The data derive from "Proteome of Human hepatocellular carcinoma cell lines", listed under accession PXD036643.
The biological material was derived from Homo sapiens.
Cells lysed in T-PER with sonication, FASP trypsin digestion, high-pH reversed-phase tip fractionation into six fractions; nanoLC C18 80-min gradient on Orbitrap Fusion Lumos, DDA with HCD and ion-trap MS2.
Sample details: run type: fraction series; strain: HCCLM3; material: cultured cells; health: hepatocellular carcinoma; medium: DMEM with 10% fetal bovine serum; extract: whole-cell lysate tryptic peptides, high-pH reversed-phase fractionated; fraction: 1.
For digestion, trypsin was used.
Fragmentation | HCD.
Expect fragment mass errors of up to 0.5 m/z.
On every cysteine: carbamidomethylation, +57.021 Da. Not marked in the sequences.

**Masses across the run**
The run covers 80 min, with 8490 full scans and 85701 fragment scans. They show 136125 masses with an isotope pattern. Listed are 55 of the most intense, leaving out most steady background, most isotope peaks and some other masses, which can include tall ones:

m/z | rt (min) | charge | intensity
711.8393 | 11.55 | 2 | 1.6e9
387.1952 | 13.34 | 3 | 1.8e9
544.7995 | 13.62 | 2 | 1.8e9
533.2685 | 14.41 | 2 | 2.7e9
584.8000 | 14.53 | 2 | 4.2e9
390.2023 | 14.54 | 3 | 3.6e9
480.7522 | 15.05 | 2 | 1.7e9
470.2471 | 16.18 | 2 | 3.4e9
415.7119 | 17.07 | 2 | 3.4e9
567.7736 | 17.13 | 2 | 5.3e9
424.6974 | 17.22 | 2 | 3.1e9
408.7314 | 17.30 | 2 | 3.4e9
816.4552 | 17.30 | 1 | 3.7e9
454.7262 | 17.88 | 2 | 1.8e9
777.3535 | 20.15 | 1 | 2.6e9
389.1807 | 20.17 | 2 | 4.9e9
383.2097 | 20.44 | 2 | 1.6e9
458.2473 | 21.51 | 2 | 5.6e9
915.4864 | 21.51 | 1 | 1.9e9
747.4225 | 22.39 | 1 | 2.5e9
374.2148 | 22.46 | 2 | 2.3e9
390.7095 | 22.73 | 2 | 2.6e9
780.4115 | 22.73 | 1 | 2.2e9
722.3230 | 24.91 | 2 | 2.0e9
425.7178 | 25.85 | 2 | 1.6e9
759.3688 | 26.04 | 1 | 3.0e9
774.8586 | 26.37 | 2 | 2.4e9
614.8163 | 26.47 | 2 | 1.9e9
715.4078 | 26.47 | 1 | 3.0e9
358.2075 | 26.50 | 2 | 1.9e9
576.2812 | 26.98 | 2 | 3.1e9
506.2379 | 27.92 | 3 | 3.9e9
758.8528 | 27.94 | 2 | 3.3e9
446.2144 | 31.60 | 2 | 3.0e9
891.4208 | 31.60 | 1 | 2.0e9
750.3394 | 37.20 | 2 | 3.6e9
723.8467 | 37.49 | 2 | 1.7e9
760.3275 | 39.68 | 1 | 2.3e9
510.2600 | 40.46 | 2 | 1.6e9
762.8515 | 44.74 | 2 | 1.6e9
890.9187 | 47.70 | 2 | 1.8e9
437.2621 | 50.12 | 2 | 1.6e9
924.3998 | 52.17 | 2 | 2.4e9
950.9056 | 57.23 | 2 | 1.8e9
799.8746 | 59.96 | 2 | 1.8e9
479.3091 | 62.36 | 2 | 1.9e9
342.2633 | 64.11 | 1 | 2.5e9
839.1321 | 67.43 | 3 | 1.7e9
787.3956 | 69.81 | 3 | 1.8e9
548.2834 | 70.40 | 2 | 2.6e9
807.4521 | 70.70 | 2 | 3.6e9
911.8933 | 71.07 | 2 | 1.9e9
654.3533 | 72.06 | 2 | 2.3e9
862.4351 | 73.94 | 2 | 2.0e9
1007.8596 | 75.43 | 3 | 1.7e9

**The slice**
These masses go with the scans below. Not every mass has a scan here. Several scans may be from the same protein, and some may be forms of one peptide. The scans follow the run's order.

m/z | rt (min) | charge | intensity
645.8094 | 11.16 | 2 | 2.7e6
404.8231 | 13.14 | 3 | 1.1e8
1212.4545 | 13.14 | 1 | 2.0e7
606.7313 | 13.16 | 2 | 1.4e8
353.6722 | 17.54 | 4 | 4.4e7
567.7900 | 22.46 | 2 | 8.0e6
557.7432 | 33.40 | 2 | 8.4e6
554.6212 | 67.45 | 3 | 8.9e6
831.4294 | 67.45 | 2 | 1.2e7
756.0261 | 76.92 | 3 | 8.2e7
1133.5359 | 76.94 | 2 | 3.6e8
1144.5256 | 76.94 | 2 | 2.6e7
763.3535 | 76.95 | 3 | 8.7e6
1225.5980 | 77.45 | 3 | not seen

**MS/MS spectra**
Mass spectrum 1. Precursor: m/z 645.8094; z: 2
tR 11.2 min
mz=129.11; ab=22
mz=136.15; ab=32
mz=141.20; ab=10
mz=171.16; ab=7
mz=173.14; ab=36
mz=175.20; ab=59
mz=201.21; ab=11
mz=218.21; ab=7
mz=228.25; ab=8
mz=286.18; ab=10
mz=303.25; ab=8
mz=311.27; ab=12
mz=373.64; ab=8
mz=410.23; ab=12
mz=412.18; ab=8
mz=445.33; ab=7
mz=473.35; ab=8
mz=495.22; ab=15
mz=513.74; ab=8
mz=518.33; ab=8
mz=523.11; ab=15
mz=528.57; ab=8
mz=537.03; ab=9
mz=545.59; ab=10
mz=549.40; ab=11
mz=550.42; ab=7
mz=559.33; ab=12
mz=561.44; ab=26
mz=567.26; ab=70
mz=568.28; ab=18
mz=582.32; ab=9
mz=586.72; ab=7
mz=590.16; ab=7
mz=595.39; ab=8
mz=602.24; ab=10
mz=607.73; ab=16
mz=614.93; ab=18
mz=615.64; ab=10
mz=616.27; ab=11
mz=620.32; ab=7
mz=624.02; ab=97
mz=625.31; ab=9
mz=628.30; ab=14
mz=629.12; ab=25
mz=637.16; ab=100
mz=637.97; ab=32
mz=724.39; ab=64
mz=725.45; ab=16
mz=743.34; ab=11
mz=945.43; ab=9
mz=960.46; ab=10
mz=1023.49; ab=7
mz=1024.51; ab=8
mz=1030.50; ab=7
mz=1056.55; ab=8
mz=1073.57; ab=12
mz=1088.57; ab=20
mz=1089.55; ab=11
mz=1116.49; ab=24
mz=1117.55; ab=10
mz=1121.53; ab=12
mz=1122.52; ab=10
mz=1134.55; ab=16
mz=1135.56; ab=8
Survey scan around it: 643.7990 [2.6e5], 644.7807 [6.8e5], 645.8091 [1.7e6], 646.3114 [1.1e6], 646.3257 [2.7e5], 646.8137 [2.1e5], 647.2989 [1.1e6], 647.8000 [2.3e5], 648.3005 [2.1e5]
Likeliest peptide: TVQTDHNAVQR and a sodium ion in place of a proton (+21.982 Da), position not fixed by the fragments 90%
Peak labels: 175.20 = y1 | 303.25 = y2 | 473.35 = y4 | 724.39 = y6 | 595.39 = y10^2+ | 201.21 = b2 | 567.26 = b5 | 445.33 = b8^2+ | 1116.49 = b10 | 286.18 = y2-NH3 | 945.43 = y8-NH3 | 1073.57 = y9-NH3 | 311.27 = b3-H2O | 412.18 = b4-H2O | 173.14 = a2 | 637.16 = precursor-H2O^2+ | 568.28 = b5 13C | 725.45 = y6 13C | 1117.55 = b10 13C

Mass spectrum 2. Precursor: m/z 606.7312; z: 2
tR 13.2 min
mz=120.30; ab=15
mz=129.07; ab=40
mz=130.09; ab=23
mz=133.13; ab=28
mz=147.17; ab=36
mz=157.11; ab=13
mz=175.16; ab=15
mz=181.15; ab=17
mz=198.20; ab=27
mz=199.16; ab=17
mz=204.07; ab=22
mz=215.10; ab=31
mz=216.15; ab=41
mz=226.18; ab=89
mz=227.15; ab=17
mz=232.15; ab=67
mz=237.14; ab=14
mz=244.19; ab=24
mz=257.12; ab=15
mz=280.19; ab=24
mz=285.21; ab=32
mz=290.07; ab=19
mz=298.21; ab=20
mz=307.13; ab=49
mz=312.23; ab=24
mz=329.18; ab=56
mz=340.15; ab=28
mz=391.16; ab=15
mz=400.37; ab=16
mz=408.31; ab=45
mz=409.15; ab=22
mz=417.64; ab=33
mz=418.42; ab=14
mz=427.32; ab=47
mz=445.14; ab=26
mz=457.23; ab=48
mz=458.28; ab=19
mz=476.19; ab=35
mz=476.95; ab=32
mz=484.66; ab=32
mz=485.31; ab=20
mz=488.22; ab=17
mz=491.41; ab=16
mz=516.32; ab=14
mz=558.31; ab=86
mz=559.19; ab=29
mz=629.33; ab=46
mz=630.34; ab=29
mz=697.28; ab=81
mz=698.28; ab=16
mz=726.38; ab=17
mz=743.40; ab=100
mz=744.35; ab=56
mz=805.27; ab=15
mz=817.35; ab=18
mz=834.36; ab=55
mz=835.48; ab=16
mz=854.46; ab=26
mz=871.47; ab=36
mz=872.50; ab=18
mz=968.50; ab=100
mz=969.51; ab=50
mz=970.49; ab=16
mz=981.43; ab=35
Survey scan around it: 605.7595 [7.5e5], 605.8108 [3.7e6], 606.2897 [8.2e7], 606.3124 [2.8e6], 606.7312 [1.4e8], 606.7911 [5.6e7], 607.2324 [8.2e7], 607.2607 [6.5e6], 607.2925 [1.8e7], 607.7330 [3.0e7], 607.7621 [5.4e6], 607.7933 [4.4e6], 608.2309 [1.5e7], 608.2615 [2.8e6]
Likeliest peptide: ACFHCETCK 99%
Peak labels: 147.17 = y1 | 307.13 = y2 | 408.31 = y3 | 697.28 = y5 | 834.36 = y6 | 417.64 = y6^2+ | 981.43 = y7 | 491.41 = y7^2+ | 232.15 = b2 | 516.32 = b4 | 805.27 = b6 | 129.07 = y1-H2O | 391.16 = y3-NH3 | 817.35 = y6-NH3 | 204.07 = a2 | 488.22 = a4 | 698.28 = y5 13C | 835.48 = y6 13C

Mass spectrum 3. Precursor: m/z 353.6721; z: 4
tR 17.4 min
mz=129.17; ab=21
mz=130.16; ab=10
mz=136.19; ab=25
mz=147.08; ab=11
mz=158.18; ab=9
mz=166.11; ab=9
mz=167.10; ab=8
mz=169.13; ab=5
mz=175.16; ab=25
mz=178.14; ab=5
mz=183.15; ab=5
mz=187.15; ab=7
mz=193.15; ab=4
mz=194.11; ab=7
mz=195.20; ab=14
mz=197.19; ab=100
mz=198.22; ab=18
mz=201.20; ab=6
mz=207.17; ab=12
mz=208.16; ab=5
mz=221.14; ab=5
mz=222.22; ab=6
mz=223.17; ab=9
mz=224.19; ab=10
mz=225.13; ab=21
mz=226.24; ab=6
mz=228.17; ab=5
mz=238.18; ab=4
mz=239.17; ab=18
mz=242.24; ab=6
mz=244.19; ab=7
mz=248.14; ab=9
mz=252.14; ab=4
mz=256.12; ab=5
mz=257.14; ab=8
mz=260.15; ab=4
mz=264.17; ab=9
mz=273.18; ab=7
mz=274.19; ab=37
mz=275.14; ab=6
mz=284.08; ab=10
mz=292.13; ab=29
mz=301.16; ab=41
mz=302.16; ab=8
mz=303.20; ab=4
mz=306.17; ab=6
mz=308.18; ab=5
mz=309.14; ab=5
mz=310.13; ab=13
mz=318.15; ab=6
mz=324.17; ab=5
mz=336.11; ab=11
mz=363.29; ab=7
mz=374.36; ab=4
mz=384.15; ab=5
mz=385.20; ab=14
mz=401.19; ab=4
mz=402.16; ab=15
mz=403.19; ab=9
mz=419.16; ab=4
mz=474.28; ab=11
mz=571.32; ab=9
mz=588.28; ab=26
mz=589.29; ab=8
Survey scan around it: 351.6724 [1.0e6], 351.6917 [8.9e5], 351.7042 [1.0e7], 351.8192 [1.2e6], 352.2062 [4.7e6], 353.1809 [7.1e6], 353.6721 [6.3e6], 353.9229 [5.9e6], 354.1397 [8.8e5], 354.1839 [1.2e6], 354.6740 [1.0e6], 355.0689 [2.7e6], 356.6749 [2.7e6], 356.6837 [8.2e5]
Likeliest peptide: no confident match

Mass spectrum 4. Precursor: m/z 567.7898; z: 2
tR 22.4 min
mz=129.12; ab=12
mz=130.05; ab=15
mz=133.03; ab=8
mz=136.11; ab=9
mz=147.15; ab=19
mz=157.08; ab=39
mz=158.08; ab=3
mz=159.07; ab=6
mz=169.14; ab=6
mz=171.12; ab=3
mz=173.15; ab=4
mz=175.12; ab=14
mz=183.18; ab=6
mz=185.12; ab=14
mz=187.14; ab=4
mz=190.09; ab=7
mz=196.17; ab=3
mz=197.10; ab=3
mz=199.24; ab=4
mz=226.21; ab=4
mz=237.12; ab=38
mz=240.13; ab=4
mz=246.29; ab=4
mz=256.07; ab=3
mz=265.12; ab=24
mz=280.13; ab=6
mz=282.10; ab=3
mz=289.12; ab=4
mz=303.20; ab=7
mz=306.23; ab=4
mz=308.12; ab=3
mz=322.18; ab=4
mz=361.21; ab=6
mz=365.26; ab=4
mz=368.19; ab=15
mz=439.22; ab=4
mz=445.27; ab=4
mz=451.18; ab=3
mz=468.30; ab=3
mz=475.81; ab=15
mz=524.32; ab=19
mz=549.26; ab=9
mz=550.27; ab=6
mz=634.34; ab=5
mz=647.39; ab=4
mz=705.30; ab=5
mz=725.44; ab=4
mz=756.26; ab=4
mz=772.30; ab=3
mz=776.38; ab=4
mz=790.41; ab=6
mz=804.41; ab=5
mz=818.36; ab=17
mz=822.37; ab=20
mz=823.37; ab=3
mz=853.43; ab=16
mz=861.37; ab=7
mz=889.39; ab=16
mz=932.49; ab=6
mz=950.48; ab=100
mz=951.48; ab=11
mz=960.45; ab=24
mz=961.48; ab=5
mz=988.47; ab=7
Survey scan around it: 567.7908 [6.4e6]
Likeliest peptide: SPPGQVTEAVK with a sodium ion in place of a proton (+21.982 Da); the site is not settled 90%
Peak labels: 147.15 = y1 | 246.29 = y2 | 468.30 = y4 | 853.43 = y8 | 950.48 = y9 | 475.81 = y9^2+ | 524.32 = y10^2+ | 185.12 = b2 | 282.10 = b3 | 818.36 = b8 | 889.39 = b9 | 988.47 = b10 | 129.12 = y1-H2O | 130.05 = y1-NH3 | 451.18 = y4-NH3 | 932.49 = y9-H2O | 265.12 = b3-NH3 | 549.26 = b6-NH3 | 157.08 = a2 | 439.22 = a5 | 790.41 = a8 | 861.37 = a9 | 960.45 = a10 | 951.48 = y9 13C

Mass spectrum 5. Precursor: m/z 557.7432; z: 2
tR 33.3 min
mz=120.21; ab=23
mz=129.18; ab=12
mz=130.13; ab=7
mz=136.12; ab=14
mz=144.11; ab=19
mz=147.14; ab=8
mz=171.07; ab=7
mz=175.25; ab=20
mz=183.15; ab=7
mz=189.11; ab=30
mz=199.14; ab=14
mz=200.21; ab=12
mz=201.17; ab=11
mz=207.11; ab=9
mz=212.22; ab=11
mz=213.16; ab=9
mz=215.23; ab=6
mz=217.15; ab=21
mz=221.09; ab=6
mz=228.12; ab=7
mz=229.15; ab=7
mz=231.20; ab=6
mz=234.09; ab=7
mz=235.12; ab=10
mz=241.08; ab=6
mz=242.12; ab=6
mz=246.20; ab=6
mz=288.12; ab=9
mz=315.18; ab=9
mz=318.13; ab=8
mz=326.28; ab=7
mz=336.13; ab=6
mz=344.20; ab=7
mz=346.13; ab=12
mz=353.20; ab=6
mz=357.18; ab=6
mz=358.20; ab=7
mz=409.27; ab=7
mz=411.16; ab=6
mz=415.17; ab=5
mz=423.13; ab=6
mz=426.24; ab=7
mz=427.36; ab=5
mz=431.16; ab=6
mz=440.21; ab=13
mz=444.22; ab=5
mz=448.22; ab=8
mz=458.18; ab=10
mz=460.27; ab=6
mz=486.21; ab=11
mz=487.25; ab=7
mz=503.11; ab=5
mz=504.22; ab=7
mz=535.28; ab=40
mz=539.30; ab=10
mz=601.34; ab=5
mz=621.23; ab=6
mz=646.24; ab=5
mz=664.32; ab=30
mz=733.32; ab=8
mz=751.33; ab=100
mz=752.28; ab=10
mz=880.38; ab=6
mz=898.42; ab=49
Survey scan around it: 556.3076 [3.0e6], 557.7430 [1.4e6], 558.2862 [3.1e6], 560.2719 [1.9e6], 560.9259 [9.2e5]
Likeliest peptide: DTFSESCIR 99%
Peak labels: 175.25 = y1 | 288.12 = y2 | 448.22 = y3 | 535.28 = y4 | 664.32 = y5 | 751.33 = y6 | 898.42 = y7 | 217.15 = b2 | 431.16 = y3-NH3 | 646.24 = y5-H2O | 733.32 = y6-H2O | 880.38 = y7-H2O | 199.14 = b2-H2O | 346.13 = b3-H2O | 189.11 = a2 | 336.13 = a3 | 120.21 = immonium F | 752.28 = y6 13C

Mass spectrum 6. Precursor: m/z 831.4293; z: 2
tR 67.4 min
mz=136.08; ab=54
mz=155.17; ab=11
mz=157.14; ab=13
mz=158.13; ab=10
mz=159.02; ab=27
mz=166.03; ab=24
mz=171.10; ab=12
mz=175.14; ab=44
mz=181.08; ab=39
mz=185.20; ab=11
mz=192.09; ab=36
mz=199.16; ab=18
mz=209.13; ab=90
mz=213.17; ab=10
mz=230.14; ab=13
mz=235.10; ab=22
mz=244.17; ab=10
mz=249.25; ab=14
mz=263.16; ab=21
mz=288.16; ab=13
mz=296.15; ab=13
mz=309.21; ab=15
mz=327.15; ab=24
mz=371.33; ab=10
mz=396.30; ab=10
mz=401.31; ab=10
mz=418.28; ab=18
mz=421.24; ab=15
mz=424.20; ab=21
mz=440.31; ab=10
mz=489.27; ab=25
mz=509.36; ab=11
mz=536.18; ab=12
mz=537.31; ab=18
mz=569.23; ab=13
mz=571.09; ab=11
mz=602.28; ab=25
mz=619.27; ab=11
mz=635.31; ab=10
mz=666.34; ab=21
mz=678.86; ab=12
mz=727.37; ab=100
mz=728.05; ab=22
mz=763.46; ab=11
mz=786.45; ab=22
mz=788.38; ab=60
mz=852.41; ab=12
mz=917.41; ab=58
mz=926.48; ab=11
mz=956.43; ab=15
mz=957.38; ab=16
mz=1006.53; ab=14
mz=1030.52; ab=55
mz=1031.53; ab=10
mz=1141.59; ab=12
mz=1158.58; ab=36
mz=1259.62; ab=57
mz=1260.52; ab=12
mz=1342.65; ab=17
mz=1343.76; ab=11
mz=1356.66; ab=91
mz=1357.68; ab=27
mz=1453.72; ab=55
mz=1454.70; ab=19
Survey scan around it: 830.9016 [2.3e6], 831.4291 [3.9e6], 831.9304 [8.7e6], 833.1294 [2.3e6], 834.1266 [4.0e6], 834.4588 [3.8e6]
Likeliest peptide: AHPPTQLEWLAGWR 99%
Peak labels: 175.14 = y1 | 418.28 = y3 | 489.27 = y4 | 602.28 = y5 | 788.38 = y6 | 917.41 = y7 | 1030.52 = y8 | 1158.58 = y9 | 1259.62 = y10 | 1356.66 = y11 | 678.86 = y11^2+ | 1453.72 = y12 | 209.13 = b2 | 157.14 = y1-H2O | 1141.59 = y9-NH3 | 288.16 = b3-H2O | 181.08 = a2 | 727.37 = y12^2+ or b7-H2O | 159.02 = immonium W | 1031.53 = y8 13C | 1260.52 = y10 13C | 1357.68 = y11 13C | 1454.70 = y12 13C

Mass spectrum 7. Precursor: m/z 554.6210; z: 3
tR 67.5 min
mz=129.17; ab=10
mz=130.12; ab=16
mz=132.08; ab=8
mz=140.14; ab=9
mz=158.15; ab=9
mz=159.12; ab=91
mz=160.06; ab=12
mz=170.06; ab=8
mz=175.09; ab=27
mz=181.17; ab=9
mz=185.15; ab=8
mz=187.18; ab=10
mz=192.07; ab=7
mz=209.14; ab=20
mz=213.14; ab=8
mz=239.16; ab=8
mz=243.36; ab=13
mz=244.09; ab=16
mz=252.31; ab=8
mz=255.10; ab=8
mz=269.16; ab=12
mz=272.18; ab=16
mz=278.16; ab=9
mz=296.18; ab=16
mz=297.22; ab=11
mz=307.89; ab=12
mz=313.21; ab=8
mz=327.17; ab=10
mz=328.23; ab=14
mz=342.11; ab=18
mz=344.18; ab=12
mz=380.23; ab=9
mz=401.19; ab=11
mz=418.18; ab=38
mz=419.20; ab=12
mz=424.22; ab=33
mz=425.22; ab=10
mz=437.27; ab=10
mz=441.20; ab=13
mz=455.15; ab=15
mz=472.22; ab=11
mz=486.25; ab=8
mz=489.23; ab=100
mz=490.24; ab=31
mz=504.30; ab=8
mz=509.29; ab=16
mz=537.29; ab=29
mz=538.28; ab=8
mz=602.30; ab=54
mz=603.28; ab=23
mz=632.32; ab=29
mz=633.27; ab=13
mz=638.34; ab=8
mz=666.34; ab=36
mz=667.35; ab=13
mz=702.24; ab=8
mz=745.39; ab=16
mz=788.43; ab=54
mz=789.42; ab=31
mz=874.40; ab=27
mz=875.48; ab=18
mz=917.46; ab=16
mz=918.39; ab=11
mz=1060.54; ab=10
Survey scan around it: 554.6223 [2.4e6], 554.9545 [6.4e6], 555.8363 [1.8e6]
The same neutral mass as scan 6, in a different charge state and at about the same time. Shared peaks include scan 6's b2, y1, y3, y4, y5, y6 and y7.
Likeliest peptide: AHPPTQLEWLAGWR 99%
Peak labels: 175.09 = y1 | 418.18 = y3 | 489.23 = y4 | 602.30 = y5 | 788.43 = y6 | 917.46 = y7 | 209.14 = b2 | 504.30 = b5 | 632.32 = b6 | 745.39 = b7 | 874.40 = b8 | 1060.54 = b9 | 344.18 = y2-NH3 | 401.19 = y3-NH3 | 472.22 = y4-NH3 | 192.07 = b2-NH3 | 486.25 = b5-H2O | 278.16 = a3 | 181.17 = a2 or y2^2+ | 159.12 = immonium W | 419.20 = y3 13C | 490.24 = y4 13C | 603.28 = y5 13C | 633.27 = b6 13C | 789.42 = y6 13C | 875.48 = b8 13C | 918.39 = y7 13C

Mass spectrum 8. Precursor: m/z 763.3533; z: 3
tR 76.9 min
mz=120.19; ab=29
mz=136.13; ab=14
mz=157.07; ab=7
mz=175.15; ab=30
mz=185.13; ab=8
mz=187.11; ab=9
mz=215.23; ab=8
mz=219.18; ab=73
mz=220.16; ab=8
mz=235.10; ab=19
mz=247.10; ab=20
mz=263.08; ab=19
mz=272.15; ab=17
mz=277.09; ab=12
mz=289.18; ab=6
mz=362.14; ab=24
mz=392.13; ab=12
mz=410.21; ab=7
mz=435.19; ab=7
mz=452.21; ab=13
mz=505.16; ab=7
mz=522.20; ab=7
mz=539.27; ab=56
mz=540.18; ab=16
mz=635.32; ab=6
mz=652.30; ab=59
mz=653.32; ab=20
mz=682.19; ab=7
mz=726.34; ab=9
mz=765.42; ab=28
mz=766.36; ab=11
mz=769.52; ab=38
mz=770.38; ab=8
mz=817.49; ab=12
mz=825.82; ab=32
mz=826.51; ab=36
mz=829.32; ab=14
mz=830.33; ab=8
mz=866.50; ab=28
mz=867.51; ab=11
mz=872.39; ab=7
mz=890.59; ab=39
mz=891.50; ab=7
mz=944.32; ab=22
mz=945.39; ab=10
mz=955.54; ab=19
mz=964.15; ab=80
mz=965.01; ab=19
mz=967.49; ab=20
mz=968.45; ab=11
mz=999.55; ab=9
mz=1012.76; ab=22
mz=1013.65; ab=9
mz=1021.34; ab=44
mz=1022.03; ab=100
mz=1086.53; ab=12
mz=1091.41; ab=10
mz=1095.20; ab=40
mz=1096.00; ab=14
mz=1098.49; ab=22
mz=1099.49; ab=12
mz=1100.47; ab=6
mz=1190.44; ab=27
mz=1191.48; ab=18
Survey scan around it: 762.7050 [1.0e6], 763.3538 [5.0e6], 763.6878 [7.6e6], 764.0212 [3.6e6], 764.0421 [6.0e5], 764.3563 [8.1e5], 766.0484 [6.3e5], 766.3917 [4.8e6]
Likeliest peptide: VFDFELSSQDMTTLLSYNR + a sodium ion in place of a proton (+21.982 Da) (site open) 90%
Peak labels: 175.15 = y1 | 289.18 = y2 | 452.21 = y3 | 539.27 = y4 | 652.30 = y5 | 765.42 = y6 | 866.50 = y7 | 967.49 = y8 | 1098.49 = y9 | 682.19 = y11^2+ | 769.52 = y13^2+ | 825.82 = y14^2+ | 890.59 = y15^2+ | 964.15 = y16^2+ | 1021.34 = y17^2+ | 1095.20 = y18^2+ | 247.10 = b2 | 362.14 = b3 | 1190.44 = b10 | 157.07 = y1-H2O | 272.15 = y2-NH3 | 435.19 = y3-NH3 | 522.20 = y4-NH3 | 635.32 = y5-NH3 | 219.18 = a2 | 120.19 = immonium F | 136.13 = immonium Y | 540.18 = y4 13C | 653.32 = y5 13C | 766.36 = y6 13C | 867.51 = y7 13C | 968.45 = y8 13C | 1099.49 = y9 13C | 1191.48 = b10 13C

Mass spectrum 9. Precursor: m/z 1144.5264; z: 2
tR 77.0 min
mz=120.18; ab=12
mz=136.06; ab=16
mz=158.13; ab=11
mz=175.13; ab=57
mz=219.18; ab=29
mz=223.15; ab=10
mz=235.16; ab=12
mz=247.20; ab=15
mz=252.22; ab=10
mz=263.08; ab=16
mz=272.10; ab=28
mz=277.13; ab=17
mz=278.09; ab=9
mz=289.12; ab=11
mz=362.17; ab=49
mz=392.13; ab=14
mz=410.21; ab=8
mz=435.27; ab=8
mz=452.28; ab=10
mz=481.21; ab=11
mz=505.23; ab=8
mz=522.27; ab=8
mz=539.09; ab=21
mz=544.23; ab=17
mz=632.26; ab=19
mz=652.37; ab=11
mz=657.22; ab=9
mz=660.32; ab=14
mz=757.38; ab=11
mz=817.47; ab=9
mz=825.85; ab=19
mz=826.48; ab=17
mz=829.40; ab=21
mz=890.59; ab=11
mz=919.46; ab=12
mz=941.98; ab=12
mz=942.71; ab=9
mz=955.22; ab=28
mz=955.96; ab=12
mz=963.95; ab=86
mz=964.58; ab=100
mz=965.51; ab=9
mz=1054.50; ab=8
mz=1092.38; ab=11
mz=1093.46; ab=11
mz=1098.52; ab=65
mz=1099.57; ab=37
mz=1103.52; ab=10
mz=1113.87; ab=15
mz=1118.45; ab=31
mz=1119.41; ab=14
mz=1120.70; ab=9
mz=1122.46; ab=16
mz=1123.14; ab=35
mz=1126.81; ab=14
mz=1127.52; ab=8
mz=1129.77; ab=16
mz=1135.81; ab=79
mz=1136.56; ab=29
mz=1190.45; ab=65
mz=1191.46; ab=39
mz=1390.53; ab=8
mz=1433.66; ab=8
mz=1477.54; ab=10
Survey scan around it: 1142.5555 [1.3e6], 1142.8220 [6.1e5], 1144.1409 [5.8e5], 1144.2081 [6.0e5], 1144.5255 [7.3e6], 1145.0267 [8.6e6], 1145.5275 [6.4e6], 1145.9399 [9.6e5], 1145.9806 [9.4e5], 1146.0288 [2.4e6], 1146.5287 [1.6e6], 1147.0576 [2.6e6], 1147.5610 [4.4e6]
The same neutral mass as scan 8, in a different charge state and at about the same time. A modification may sit on another residue here, which would move the fragments between the two sites. The peaks in common include that scan's y1, y2, y3, y4, y5, y9, y15^2+ and y16^2+.
Likeliest peptide: VFDFELSSQDMTTLLSYNR and a sodium ion in place of a proton (+21.982 Da), position not fixed by the fragments 90%
Peak labels: 175.13 = y1 | 289.12 = y2 | 452.28 = y3 | 539.09 = y4 | 652.37 = y5 | 1098.52 = y9 | 890.59 = y15^2+ | 963.95 = y16^2+ | 247.20 = b2 | 362.17 = b3 | 660.32 = b5 | 1190.45 = b10 | 158.13 = y1-NH3 | 272.10 = y2-NH3 | 522.27 = y4-NH3 | 219.18 = a2 | 481.21 = a4 | 632.26 = a5 | 919.46 = a8 | 1135.81 = precursor-H2O^2+ | 120.18 = immonium F | 136.06 = immonium Y | 1099.57 = y9 13C | 1191.46 = b10 13C

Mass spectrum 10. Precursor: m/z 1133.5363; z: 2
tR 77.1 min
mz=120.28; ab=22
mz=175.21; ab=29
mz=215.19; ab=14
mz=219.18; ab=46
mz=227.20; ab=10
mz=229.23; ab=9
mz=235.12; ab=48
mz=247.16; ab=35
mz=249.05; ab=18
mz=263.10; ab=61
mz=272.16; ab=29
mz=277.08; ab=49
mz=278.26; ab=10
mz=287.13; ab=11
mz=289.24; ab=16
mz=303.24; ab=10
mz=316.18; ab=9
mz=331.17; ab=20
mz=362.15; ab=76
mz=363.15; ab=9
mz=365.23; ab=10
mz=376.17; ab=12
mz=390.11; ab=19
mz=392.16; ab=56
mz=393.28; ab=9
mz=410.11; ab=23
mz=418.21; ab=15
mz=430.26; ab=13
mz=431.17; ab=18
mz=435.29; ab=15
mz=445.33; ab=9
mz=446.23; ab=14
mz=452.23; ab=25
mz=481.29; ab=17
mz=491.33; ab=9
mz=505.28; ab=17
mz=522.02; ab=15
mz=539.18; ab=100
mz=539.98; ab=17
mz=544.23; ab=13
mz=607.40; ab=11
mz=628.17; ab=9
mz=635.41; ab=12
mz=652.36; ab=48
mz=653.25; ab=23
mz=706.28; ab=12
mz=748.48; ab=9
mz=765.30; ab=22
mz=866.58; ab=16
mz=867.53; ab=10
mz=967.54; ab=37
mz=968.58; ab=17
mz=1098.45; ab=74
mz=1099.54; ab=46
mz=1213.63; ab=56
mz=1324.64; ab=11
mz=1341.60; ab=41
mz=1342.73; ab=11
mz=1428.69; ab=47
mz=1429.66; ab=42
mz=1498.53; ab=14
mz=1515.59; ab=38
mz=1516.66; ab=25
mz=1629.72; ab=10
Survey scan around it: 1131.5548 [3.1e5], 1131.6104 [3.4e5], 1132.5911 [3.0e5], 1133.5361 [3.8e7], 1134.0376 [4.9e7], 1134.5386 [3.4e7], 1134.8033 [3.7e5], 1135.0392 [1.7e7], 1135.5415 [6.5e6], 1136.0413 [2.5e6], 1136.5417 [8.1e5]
Compared with scan 8, the neutral mass is about 21.98 Da lighter. The peaks in common include that scan's y2, y3, y4, y5, y6, y7, y8 and y9.
Likeliest peptide: VFDFELSSQDMTTLLSYNR 99%
Peak labels: 175.21 = y1 | 289.24 = y2 | 452.23 = y3 | 539.18 = y4 | 652.36 = y5 | 765.30 = y6 | 866.58 = y7 | 967.54 = y8 | 1098.45 = y9 | 1213.63 = y10 | 607.40 = y10^2+ | 1341.60 = y11 | 1428.69 = y12 | 1515.59 = y13 | 247.16 = b2 | 362.15 = b3 | 272.16 = y2-NH3 | 435.29 = y3-NH3 | 635.41 = y5-NH3 | 748.48 = y6-NH3 | 1324.64 = y11-NH3 | 229.23 = b2-H2O | 491.33 = b4-H2O | 219.18 = a2 | 481.29 = a4 | 363.15 = b3 13C | 653.25 = y5 13C | 867.53 = y7 13C | 968.58 = y8 13C | 1099.54 = y9 13C | 1342.73 = y11 13C | 1429.66 = y12 13C | 1516.66 = y13 13C

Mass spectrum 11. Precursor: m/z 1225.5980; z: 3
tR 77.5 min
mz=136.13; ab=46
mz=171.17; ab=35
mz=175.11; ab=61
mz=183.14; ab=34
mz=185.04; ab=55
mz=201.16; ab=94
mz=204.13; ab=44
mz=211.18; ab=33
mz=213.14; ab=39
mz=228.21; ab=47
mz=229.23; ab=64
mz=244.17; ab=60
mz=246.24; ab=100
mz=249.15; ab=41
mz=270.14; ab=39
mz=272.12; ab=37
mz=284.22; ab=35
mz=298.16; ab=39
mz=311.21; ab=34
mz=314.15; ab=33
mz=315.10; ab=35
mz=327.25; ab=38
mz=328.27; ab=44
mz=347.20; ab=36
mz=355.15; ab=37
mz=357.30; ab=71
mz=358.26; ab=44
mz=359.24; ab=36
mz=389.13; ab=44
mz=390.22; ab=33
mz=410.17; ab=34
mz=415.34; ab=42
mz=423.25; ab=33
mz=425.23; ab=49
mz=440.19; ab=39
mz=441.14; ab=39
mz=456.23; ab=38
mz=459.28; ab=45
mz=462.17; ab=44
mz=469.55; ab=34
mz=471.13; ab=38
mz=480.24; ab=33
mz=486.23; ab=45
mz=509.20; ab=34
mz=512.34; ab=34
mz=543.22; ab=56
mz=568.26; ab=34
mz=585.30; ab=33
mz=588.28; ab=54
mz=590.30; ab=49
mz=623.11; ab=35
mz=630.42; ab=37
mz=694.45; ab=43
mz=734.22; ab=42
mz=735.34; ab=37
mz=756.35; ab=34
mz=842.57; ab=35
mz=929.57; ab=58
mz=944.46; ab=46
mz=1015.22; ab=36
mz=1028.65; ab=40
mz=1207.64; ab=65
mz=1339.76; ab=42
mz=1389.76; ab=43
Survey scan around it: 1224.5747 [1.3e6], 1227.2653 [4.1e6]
Likeliest peptide: DLINEACWDISSSGVNLQSMDSSHVSLVQLTLR 90%
Peak labels: 175.11 = y1 | 389.13 = y3 | 630.42 = y5 | 842.57 = y7 | 929.57 = y8 | 1028.65 = y9 | 1339.76 = y12 | 229.23 = b2 | 456.23 = b4 | 585.30 = b5 | 270.14 = y2-H2O | 201.16 = a2 | 314.15 = a3

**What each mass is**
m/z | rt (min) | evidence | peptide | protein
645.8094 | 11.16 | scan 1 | TVQTDHNAVQR + a sodium ion in place of a proton (+21.982 Da) (site open) | AP1G1
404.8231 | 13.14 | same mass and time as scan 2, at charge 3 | ACFHCETCK | LASP1
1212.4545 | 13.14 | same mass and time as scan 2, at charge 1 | ACFHCETCK | LASP1
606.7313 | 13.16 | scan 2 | ACFHCETCK | LASP1
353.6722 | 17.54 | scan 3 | no label | -
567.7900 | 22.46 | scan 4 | SPPGQVTEAVK plus a sodium ion in place of a proton (+21.982 Da), site not determined | AKR1B1
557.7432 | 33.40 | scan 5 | DTFSESCIR | MYO15B
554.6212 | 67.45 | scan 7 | AHPPTQLEWLAGWR | MYO15B
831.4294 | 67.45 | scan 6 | AHPPTQLEWLAGWR | MYO15B
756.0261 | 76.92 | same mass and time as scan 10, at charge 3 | VFDFELSSQDMTTLLSYNR | AKR1B1
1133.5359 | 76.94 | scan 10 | VFDFELSSQDMTTLLSYNR | AKR1B1
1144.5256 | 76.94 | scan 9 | VFDFELSSQDMTTLLSYNR with a sodium ion in place of a proton (+21.982 Da); the site is not settled | AKR1B1
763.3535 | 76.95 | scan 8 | VFDFELSSQDMTTLLSYNR with a sodium ion in place of a proton (+21.982 Da) (unlocalised) | AKR1B1
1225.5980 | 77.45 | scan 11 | DLINEACWDISSSGVNLQSMDSSHVSLVQLTLR | PCNA

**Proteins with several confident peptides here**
- Scans 4, 8, 9 and 10: 2 peptides of Aldo-keto reductase family 1 member B1 (AKR1B1, P15121). These scans cover residues 23-33 and 276-294 of its 316 residues.
- Scans 5, 6 and 7: 2 peptides of Unconventional myosin-XVB (MYO15B, Q96JP2). These scans cover residues 1690-1703 and 2333-2341 of its 3096 residues.